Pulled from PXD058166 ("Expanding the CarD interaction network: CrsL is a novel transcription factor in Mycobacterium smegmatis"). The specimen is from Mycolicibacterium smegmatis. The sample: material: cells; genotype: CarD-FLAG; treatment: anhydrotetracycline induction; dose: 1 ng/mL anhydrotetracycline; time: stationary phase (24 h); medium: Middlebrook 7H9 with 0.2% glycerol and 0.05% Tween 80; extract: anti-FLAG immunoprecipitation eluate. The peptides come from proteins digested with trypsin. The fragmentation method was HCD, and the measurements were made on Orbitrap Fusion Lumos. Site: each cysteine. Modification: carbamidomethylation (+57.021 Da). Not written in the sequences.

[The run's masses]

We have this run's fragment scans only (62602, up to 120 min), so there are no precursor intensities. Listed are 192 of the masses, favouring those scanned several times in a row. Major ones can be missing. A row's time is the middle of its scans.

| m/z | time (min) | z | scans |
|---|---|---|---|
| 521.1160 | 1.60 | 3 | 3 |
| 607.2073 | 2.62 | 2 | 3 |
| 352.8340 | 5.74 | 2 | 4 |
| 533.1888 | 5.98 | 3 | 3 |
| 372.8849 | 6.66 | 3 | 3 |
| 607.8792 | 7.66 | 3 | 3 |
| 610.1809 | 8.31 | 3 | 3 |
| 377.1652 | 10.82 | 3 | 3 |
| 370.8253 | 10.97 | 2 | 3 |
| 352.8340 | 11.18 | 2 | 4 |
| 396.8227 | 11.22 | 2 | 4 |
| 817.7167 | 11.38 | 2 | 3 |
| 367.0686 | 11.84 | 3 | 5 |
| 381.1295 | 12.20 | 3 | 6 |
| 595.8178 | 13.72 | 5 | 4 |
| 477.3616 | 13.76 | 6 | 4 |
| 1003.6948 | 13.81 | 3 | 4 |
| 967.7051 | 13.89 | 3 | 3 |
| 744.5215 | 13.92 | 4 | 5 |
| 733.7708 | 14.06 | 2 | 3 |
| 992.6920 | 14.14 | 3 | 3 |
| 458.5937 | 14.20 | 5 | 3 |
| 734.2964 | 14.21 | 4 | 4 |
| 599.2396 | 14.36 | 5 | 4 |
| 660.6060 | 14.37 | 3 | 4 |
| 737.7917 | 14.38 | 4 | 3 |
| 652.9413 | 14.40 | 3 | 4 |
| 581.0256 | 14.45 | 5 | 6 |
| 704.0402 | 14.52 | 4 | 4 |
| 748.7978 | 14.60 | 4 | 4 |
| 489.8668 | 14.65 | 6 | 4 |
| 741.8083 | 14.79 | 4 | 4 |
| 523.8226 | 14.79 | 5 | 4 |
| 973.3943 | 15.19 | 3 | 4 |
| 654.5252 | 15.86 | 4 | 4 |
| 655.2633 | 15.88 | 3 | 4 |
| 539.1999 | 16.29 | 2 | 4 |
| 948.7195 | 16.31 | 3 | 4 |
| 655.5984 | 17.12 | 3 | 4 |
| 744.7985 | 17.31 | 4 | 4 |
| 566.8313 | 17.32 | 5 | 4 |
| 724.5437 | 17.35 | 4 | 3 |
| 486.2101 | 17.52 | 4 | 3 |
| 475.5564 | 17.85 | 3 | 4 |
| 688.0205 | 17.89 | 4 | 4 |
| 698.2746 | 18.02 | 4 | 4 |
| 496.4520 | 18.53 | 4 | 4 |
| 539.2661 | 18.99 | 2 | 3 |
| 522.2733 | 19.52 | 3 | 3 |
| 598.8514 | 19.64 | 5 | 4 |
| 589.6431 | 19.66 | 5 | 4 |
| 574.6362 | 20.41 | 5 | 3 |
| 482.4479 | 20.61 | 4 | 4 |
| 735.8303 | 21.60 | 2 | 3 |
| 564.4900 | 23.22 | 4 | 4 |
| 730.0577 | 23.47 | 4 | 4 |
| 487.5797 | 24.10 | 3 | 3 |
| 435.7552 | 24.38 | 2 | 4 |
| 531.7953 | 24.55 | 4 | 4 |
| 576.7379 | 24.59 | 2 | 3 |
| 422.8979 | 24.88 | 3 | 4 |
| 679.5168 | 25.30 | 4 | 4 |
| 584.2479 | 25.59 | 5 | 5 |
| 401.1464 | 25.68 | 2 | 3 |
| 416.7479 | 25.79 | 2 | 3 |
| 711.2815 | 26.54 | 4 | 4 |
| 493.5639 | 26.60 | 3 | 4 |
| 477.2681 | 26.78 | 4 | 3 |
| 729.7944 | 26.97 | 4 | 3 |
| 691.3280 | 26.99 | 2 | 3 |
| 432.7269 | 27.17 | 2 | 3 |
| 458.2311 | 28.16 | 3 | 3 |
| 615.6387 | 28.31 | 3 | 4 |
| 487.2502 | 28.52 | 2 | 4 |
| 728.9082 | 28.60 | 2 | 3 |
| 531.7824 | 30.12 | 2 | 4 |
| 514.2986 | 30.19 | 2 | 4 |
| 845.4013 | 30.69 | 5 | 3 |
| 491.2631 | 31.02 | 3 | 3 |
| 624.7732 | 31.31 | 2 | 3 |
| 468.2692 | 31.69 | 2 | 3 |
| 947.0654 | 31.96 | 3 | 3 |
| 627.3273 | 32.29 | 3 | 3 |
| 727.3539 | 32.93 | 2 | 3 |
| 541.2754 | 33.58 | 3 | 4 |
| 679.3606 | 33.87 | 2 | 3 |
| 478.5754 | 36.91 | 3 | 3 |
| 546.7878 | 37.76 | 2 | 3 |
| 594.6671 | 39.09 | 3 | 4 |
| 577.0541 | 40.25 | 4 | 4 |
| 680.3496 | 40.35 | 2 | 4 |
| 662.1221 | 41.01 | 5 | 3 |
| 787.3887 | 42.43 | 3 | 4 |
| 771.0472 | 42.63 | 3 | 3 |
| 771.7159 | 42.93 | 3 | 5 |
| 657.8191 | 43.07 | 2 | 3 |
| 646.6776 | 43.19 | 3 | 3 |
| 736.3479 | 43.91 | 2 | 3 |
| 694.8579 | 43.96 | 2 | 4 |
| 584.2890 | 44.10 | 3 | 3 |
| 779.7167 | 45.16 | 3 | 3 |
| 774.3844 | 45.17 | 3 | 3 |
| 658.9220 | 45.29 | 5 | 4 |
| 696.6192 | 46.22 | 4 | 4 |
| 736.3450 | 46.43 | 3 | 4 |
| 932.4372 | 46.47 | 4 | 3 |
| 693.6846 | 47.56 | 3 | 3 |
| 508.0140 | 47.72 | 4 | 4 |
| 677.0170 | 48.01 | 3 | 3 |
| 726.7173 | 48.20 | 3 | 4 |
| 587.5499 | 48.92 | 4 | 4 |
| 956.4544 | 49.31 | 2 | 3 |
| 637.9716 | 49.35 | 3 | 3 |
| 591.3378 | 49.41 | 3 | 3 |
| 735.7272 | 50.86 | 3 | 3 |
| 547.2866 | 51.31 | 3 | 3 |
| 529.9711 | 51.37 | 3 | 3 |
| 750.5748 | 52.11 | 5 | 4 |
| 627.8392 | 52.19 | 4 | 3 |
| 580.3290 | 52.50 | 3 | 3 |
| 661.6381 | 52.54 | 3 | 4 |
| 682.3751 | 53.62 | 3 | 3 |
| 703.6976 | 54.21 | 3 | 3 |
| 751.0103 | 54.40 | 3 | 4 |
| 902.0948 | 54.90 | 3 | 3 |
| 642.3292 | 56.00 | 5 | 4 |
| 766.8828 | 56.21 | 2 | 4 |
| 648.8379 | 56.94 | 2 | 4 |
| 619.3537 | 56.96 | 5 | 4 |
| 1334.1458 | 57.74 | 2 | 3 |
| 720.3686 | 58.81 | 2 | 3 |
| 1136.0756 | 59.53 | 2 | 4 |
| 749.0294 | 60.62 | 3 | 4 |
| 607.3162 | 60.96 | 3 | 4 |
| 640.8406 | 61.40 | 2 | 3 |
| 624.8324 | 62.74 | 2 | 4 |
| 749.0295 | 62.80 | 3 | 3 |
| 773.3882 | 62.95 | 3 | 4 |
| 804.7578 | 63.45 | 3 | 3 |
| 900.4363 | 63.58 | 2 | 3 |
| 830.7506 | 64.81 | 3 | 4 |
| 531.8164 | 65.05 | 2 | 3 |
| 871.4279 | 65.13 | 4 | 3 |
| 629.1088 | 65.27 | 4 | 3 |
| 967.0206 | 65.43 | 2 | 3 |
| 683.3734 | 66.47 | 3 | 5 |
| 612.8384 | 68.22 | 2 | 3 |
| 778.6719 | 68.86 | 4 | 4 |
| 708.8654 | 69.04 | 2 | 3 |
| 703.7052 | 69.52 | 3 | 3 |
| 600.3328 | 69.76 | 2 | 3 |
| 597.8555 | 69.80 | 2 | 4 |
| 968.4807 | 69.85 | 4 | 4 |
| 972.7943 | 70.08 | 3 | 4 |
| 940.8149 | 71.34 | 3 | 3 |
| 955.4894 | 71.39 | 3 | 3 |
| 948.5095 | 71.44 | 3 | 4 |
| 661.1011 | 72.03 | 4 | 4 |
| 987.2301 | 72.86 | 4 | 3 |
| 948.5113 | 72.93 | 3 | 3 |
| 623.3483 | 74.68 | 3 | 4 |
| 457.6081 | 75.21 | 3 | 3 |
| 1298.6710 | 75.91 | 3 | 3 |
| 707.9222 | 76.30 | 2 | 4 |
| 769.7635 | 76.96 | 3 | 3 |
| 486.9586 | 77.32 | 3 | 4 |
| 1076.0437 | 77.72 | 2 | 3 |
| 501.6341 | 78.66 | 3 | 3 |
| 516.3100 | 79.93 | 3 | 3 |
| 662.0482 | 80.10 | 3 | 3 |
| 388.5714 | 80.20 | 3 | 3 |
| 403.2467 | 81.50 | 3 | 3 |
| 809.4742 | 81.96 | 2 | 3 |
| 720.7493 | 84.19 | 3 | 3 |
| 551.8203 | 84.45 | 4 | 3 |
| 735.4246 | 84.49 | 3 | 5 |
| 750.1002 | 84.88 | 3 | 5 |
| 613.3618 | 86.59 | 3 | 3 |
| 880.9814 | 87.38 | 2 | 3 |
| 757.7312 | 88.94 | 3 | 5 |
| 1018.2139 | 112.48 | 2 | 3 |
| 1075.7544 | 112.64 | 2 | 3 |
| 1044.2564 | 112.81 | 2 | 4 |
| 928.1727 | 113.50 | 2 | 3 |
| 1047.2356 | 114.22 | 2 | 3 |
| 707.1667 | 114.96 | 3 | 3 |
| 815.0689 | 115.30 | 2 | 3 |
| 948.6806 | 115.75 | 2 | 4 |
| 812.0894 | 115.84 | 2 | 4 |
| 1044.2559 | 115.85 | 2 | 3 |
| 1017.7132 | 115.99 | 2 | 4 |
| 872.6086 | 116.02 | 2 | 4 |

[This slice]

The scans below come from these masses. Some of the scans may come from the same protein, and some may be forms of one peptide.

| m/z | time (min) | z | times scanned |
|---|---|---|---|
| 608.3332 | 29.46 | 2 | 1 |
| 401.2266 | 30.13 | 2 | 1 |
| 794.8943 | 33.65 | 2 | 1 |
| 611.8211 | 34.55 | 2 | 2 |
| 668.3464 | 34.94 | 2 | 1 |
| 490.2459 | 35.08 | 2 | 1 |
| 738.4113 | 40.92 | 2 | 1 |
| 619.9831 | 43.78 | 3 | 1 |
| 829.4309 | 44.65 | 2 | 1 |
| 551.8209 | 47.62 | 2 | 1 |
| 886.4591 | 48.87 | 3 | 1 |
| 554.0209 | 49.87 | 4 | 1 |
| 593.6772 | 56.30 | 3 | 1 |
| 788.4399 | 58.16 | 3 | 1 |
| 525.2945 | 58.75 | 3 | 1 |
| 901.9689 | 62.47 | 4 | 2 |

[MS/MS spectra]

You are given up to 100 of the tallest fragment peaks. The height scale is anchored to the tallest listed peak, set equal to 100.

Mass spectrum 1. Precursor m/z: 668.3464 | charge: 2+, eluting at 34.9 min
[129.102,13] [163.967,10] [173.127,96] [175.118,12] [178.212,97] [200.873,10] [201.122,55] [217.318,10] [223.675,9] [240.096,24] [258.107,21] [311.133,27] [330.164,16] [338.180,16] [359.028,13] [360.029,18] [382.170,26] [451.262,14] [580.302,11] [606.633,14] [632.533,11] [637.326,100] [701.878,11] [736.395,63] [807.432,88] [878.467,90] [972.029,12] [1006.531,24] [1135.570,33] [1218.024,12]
Putative peptide: TVEQAAVGELYR [99%]
Source protein: ABC transporter, ATP-binding protein OppD (oppD, A0R260)
Peak assignments: 175.118 -> y1 | 338.180 -> y2 | 451.262 -> y3 | 580.302 -> y4 | 637.326 -> y5 | 736.395 -> y6 | 807.432 -> y7 | 878.467 -> y8 | 1006.531 -> y9 | 1135.570 -> y10 | 201.122 -> b2 | 330.164 -> b3 | 173.127 -> a2 | 240.096 -> int EQ-H2O | 258.107 -> int EQ

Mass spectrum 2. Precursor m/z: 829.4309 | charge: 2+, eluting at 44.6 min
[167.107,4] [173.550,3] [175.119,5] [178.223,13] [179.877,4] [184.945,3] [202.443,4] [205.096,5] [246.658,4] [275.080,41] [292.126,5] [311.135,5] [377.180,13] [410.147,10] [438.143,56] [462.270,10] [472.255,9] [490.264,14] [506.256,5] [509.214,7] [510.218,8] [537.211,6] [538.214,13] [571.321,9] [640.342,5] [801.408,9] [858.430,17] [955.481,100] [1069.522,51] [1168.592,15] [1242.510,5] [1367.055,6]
Putative peptide: ATFGLVNPGPSAEELR [90%]
Source protein: CobQ/CobB/MinD/ParA nucleotide binding domain-containing protein (MSMEG_0053, A0QNI4)
Peak assignments: 175.119 -> y1 | 801.408 -> y7 | 858.430 -> y8 | 955.481 -> y9 | 1069.522 -> y10 | 1168.592 -> y11 | 377.180 -> b4 | 490.264 -> b5 | 472.255 -> b5-H2O | 571.321 -> b6-H2O | 462.270 -> a5 | 205.096 -> int FG

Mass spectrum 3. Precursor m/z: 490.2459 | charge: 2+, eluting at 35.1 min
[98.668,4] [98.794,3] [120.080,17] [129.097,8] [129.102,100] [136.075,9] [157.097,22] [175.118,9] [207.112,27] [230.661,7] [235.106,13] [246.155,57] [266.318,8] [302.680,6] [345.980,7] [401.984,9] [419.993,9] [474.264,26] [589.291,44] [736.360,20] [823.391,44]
Putative peptide: GVSFDIDAR [99%]
Source protein: ABC transporter, ATP-binding protein OppD (oppD, A0R260)
Peak assignments: 175.118 -> y1 | 246.155 -> y2 | 474.264 -> y4 | 589.291 -> y5 | 736.360 -> y6 | 823.391 -> y7 | 157.097 -> b2 | 129.102 -> a2 | 207.112 -> int SF-CO | 235.106 -> int SF | 120.080 -> Imm-F

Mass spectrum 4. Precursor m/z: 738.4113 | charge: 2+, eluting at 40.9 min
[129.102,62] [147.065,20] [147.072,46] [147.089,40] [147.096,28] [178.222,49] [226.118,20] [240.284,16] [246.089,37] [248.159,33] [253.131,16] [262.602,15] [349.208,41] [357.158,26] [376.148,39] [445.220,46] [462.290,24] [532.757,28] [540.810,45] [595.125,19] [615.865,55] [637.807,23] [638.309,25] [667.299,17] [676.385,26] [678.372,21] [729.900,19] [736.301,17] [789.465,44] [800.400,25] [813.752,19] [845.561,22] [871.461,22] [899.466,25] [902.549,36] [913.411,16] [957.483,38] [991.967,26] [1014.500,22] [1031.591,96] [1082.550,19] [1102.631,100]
Putative peptide: MNKAELIDVLTTK [99%]
Source protein: DNA-binding protein HupB (hup, Q9ZHC5)
Peak assignments: 248.159 -> y2 | 349.208 -> y3 | 462.290 -> y4 | 676.385 -> y6 | 789.465 -> y7 | 902.549 -> y8 | 1031.591 -> y9 | 1102.631 -> y10 | 615.865 -> y11 2+ | 246.089 -> b2 | 445.220 -> b4 | 129.102 -> y1-H2O | 357.158 -> b3-NH3 | 729.900 -> precursor-NH3 2+

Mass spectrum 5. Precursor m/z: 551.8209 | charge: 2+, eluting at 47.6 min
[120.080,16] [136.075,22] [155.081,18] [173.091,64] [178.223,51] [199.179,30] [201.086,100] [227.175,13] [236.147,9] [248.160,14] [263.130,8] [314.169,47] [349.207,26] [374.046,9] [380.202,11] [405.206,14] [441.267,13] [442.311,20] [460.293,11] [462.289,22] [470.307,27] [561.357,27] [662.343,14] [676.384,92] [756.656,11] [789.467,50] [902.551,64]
Relative to scan 4, the neutral mass is about 373.18 Da lighter. The peaks in common include scan 4's y2, y3, y4, y6, y7 and y8.
Putative peptide: AELIDVLTTK [99%]
Source protein: DNA-binding protein HupB (hup, Q9ZHC5)
Peak assignments: 248.160 -> y2 | 349.207 -> y3 | 462.289 -> y4 | 561.357 -> y5 | 676.384 -> y6 | 789.467 -> y7 | 902.551 -> y8 | 201.086 -> b2 | 314.169 -> b3 | 173.091 -> a2 | 199.179 -> int LI-CO | 227.175 -> int LI | 441.267 -> int LIDV

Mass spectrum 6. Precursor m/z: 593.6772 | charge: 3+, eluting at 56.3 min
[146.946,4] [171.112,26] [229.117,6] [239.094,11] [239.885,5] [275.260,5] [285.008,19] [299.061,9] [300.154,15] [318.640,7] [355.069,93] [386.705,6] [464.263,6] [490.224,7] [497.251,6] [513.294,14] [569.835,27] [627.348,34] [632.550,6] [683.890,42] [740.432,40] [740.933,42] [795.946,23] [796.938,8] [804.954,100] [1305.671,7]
Putative peptide: AVELLDLVGIAQPERR [90%]
Source protein: ABC transporter, ATP-binding protein OppD (oppD, A0R260)
Peak assignments: 513.294 -> y9 2+ | 569.835 -> y10 2+ | 627.348 -> y11 2+ | 683.890 -> y12 2+ | 740.432 -> y13 2+ | 804.954 -> y14 2+ | 171.112 -> b2 | 300.154 -> b3 | 795.946 -> y14-H2O 2+ | 229.117 -> int VE | 740.933 -> y13 2+ isotope

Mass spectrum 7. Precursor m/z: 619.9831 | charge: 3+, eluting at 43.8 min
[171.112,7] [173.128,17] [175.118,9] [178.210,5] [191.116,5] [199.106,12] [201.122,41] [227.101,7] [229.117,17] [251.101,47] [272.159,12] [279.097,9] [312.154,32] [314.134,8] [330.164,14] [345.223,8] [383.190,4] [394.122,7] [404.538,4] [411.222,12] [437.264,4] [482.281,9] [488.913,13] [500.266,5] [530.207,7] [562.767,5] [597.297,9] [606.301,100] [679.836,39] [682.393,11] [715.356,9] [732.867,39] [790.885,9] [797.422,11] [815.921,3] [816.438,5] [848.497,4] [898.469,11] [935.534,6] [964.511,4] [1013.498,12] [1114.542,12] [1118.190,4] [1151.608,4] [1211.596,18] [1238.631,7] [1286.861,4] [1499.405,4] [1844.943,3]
Putative peptide: DLTVAFPTDTDTVHAVR [99%]
Source protein: ABC transporter, ATP-binding protein OppD (oppD, A0R260)
Peak assignments: 175.118 -> y1 | 345.223 -> y3 | 482.281 -> y4 | 682.393 -> y6 | 797.422 -> y7 | 898.469 -> y8 | 1013.498 -> y9 | 1114.542 -> y10 | 1211.596 -> y11 | 606.301 -> y11 2+ | 679.836 -> y12 2+ | 715.356 -> y13 2+ | 229.117 -> b2 | 330.164 -> b3 | 500.266 -> b5 | 597.297 -> y11-H2O 2+ | 312.154 -> b3-H2O | 411.222 -> b4-H2O | 201.122 -> a2 | 171.112 -> int VA | 199.106 -> int PT | 272.159 -> int TVA | 314.134 -> int PTD | 530.207 -> int PTDTD

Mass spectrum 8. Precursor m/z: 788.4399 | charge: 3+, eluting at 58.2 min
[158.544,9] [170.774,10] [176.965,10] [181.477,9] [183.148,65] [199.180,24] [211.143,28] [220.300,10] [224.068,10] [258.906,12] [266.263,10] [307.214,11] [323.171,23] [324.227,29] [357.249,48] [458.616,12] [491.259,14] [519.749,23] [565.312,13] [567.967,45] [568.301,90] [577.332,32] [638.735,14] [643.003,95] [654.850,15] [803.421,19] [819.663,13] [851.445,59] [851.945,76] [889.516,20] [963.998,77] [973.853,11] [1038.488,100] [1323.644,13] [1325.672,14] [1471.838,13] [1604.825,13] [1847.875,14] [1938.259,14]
Putative peptide: LIPIPGAPPALTAIPHGCPFAPR [90%]
Source protein: ABC transporter, ATP-binding protein OppD (oppD, A0R260)
Peak assignments: 1038.488 -> y9 | 519.749 -> y9 2+ | 1323.644 -> y12 | 1604.825 -> y15 | 851.445 -> y16 2+ | 963.998 -> y19 2+ | 324.227 -> b3 | 199.180 -> a2 | 323.171 -> int PGAP | 491.259 -> int PGAPPA | 851.945 -> y16 2+ isotope

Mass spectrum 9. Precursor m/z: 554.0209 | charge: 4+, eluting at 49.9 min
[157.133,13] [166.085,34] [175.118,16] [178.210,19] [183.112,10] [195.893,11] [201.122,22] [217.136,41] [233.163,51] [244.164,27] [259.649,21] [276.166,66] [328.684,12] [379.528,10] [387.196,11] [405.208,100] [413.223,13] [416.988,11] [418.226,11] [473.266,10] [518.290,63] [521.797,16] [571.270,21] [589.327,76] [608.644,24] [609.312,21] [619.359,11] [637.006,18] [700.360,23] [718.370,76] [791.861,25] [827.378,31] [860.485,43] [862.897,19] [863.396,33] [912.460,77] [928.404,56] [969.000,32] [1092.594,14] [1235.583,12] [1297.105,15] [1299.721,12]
Putative peptide: FLEVAAALADHFPTSDDHTR [90%]
Source protein: CobQ/CobB/MinD/ParA nucleotide binding domain-containing protein (MSMEG_0053, A0QNI4)
Peak assignments: 175.118 -> y1 | 276.166 -> y2 | 413.223 -> y3 | 928.404 -> y8 | 791.861 -> y14 2+ | 827.378 -> y15 2+ | 862.897 -> y16 2+ | 233.163 -> a2 | 863.396 -> y16 2+ isotope
Likely co-fragmented peptide: MIFKVGDTVVYPHHGAALIEAIETR [z=5] - 405.208 -> y3 | 518.290 -> y4 | 589.327 -> y5 | 619.359 -> b5 | 718.370 -> y6

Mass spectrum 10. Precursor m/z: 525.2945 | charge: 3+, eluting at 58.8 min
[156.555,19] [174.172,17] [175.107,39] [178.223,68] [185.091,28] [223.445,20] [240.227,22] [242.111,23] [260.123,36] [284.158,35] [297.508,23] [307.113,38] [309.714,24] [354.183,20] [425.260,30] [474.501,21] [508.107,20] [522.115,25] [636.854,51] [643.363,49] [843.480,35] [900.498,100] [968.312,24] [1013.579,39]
Putative peptide: TTVSATIGSIFAHLR [90%]
Source protein: CobQ/CobB/MinD/ParA nucleotide binding domain-containing protein (MSMEG_0053, A0QNI4)
Peak assignments: 425.260 -> y3 | 643.363 -> y5 | 843.480 -> y7 | 900.498 -> y8 | 1013.579 -> y9 | 636.854 -> y12 2+ | 185.091 -> b2-H2O | 284.158 -> b3-H2O | 175.107 -> a2 | 242.111 -> int SAT-H2O | 260.123 -> int SAT

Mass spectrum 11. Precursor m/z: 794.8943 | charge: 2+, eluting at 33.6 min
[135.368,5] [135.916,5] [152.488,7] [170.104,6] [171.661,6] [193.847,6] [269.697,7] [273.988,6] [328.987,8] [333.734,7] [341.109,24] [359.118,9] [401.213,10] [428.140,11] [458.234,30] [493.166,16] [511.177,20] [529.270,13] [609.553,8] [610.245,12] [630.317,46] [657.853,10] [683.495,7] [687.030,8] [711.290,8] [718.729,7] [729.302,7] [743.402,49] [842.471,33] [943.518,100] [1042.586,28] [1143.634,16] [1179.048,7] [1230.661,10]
Putative peptide: EGGDSTVTVLTAGPER [99%]
Source protein: Electron transfer flavoprotein subunit beta (etfB, I7G6A9)
Peak assignments: 401.213 -> y3 | 458.234 -> y4 | 529.270 -> y5 | 630.317 -> y6 | 743.402 -> y7 | 842.471 -> y8 | 943.518 -> y9 | 1042.586 -> y10 | 1143.634 -> y11 | 1230.661 -> y12 | 359.118 -> b4 | 341.109 -> b4-H2O | 428.140 -> b5-H2O | 729.302 -> b8-H2O

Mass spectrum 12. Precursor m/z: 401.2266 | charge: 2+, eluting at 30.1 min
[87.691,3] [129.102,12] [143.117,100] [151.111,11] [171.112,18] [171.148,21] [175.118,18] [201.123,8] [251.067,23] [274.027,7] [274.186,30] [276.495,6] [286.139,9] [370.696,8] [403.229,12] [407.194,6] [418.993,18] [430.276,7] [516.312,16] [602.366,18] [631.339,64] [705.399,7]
Putative peptide: GIDLEVR [85%]; or anything else [15%]
Source protein: ABC-type polar-amino-acid transporter (MSMEI_6415, I7GFY4)
Peak assignments: 175.118 -> y1 | 274.186 -> y2 | 403.229 -> y3 | 516.312 -> y4 | 631.339 -> y5 | 171.112 -> b2 | 286.139 -> b3 | 143.117 -> a2

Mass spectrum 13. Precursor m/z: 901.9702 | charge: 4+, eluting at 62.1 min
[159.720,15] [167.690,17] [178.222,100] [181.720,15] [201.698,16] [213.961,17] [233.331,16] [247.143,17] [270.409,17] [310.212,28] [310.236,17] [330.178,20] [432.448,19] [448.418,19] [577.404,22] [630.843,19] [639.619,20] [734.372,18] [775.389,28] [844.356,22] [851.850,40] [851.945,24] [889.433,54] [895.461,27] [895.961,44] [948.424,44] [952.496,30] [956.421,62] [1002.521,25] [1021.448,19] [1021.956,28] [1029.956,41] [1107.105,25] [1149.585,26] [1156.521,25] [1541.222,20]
Putative peptide: not identified

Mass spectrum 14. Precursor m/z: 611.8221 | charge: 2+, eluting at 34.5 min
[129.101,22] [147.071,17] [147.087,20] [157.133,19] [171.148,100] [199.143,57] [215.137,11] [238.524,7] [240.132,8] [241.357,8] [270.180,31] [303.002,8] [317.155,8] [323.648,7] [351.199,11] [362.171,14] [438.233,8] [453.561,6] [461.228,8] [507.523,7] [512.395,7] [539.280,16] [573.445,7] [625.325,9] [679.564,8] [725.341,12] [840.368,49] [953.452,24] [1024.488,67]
Putative peptide: VVAIDADTSFGK [99%]
Source protein: CobQ/CobB/MinD/ParA nucleotide binding domain-containing protein (MSMEG_0053, A0QNI4)
Peak assignments: 351.199 -> y3 | 438.233 -> y4 | 539.280 -> y5 | 725.341 -> y7 | 840.368 -> y8 | 953.452 -> y9 | 1024.488 -> y10 | 199.143 -> b2 | 270.180 -> b3 | 129.101 -> y1-H2O | 171.148 -> a2

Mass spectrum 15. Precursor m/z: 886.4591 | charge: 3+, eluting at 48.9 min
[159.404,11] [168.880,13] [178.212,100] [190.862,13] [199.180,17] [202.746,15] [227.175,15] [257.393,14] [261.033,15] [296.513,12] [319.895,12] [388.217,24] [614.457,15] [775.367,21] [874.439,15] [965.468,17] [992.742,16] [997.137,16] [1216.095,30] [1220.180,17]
Putative peptide: LITDATLTSIDDDRVLAAGDAAAPSGK [60%]; or anything else [40%]
Source protein: FAD-dependent pyridine nucleotide-disulfide oxidoreductase (MSMEI_6637, I7FVS8), if the peptide is right
Peak assignments: 388.217 -> y4 | 965.468 -> y20 2+ | 1216.095 -> y25 2+ | 227.175 -> b2 | 199.180 -> a2

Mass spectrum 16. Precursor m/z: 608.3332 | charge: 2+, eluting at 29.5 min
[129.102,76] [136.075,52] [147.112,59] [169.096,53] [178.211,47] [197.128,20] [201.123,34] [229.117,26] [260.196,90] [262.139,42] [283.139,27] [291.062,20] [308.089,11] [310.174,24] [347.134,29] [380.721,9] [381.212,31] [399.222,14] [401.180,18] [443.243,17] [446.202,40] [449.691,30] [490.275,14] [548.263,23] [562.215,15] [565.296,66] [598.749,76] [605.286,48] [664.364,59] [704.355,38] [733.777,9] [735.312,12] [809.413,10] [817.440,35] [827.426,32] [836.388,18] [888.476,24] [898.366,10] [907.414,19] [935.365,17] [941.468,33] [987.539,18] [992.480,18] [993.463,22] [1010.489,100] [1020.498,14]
Putative peptide: EVVALVGESGAGK [99%]
Source protein: ABC transporter, ATP-binding protein OppD (oppD, A0R260)
Peak assignments: 147.112 -> y1 | 548.263 -> y6 | 605.286 -> y7 | 704.355 -> y8 | 817.440 -> y9 | 888.476 -> y10 | 987.539 -> y11 | 229.117 -> b2 | 399.222 -> b4 | 129.102 -> y1-H2O | 310.174 -> b3-H2O | 381.212 -> b4-H2O | 201.123 -> a2

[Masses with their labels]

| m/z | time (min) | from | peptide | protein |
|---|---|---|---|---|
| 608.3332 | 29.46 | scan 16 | EVVALVGESGAGK | oppD |
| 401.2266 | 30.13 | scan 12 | GIDLEVR | ABC-type polar-amino-acid transporter (I7GFY4) |
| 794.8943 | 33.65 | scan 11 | EGGDSTVTVLTAGPER | etfB |
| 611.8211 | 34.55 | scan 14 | VVAIDADTSFGK | CobQ/CobB/MinD/ParA nucleotide binding domain-containing protein (A0QNI4) |
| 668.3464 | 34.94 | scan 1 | TVEQAAVGELYR | oppD |
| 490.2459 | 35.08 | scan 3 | GVSFDIDAR | oppD |
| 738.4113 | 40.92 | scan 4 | MNKAELIDVLTTK | hup |
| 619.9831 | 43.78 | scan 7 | DLTVAFPTDTDTVHAVR | oppD |
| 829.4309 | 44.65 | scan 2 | ATFGLVNPGPSAEELR | CobQ/CobB/MinD/ParA nucleotide binding domain-containing protein (A0QNI4) |
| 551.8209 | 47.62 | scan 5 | AELIDVLTTK | hup |
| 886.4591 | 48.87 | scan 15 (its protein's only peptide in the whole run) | LITDATLTSIDDDRVLAAGDAAAPSGK (uncertain) | FAD-dependent pyridine nucleotide-disulfide oxidoreductase (I7FVS8), if the peptide is right (rests on one peptide) |
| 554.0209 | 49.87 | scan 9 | FLEVAAALADHFPTSDDHTR | CobQ/CobB/MinD/ParA nucleotide binding domain-containing protein (A0QNI4) |
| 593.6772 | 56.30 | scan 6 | AVELLDLVGIAQPERR | oppD |
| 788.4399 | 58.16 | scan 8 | LIPIPGAPPALTAIPHGCPFAPR | oppD |
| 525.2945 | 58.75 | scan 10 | TTVSATIGSIFAHLR | CobQ/CobB/MinD/ParA nucleotide binding domain-containing protein (A0QNI4) |
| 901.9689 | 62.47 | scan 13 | unassigned | - |

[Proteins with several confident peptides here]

- Scans 1, 3, 6, 7, 8 and 16: 6 peptides of ABC transporter, ATP-binding protein OppD (oppD, A0R260). These scans cover residues 9-47, 132-147, 233-244 and 269-291 of its 614 residues.
- Scans 2, 9, 10 and 14: 4 peptides of CobQ/CobB/MinD/ParA nucleotide binding domain-containing protein (MSMEG_0053, A0QNI4). These scans cover residues 179-194, 223-237, 242-253 and 440-459 of its 462 residues.
- Scans 4 and 5: 2 peptides of DNA-binding protein HupB (hup, Q9ZHC5). These scans cover residues 1-13 of its 208 residues.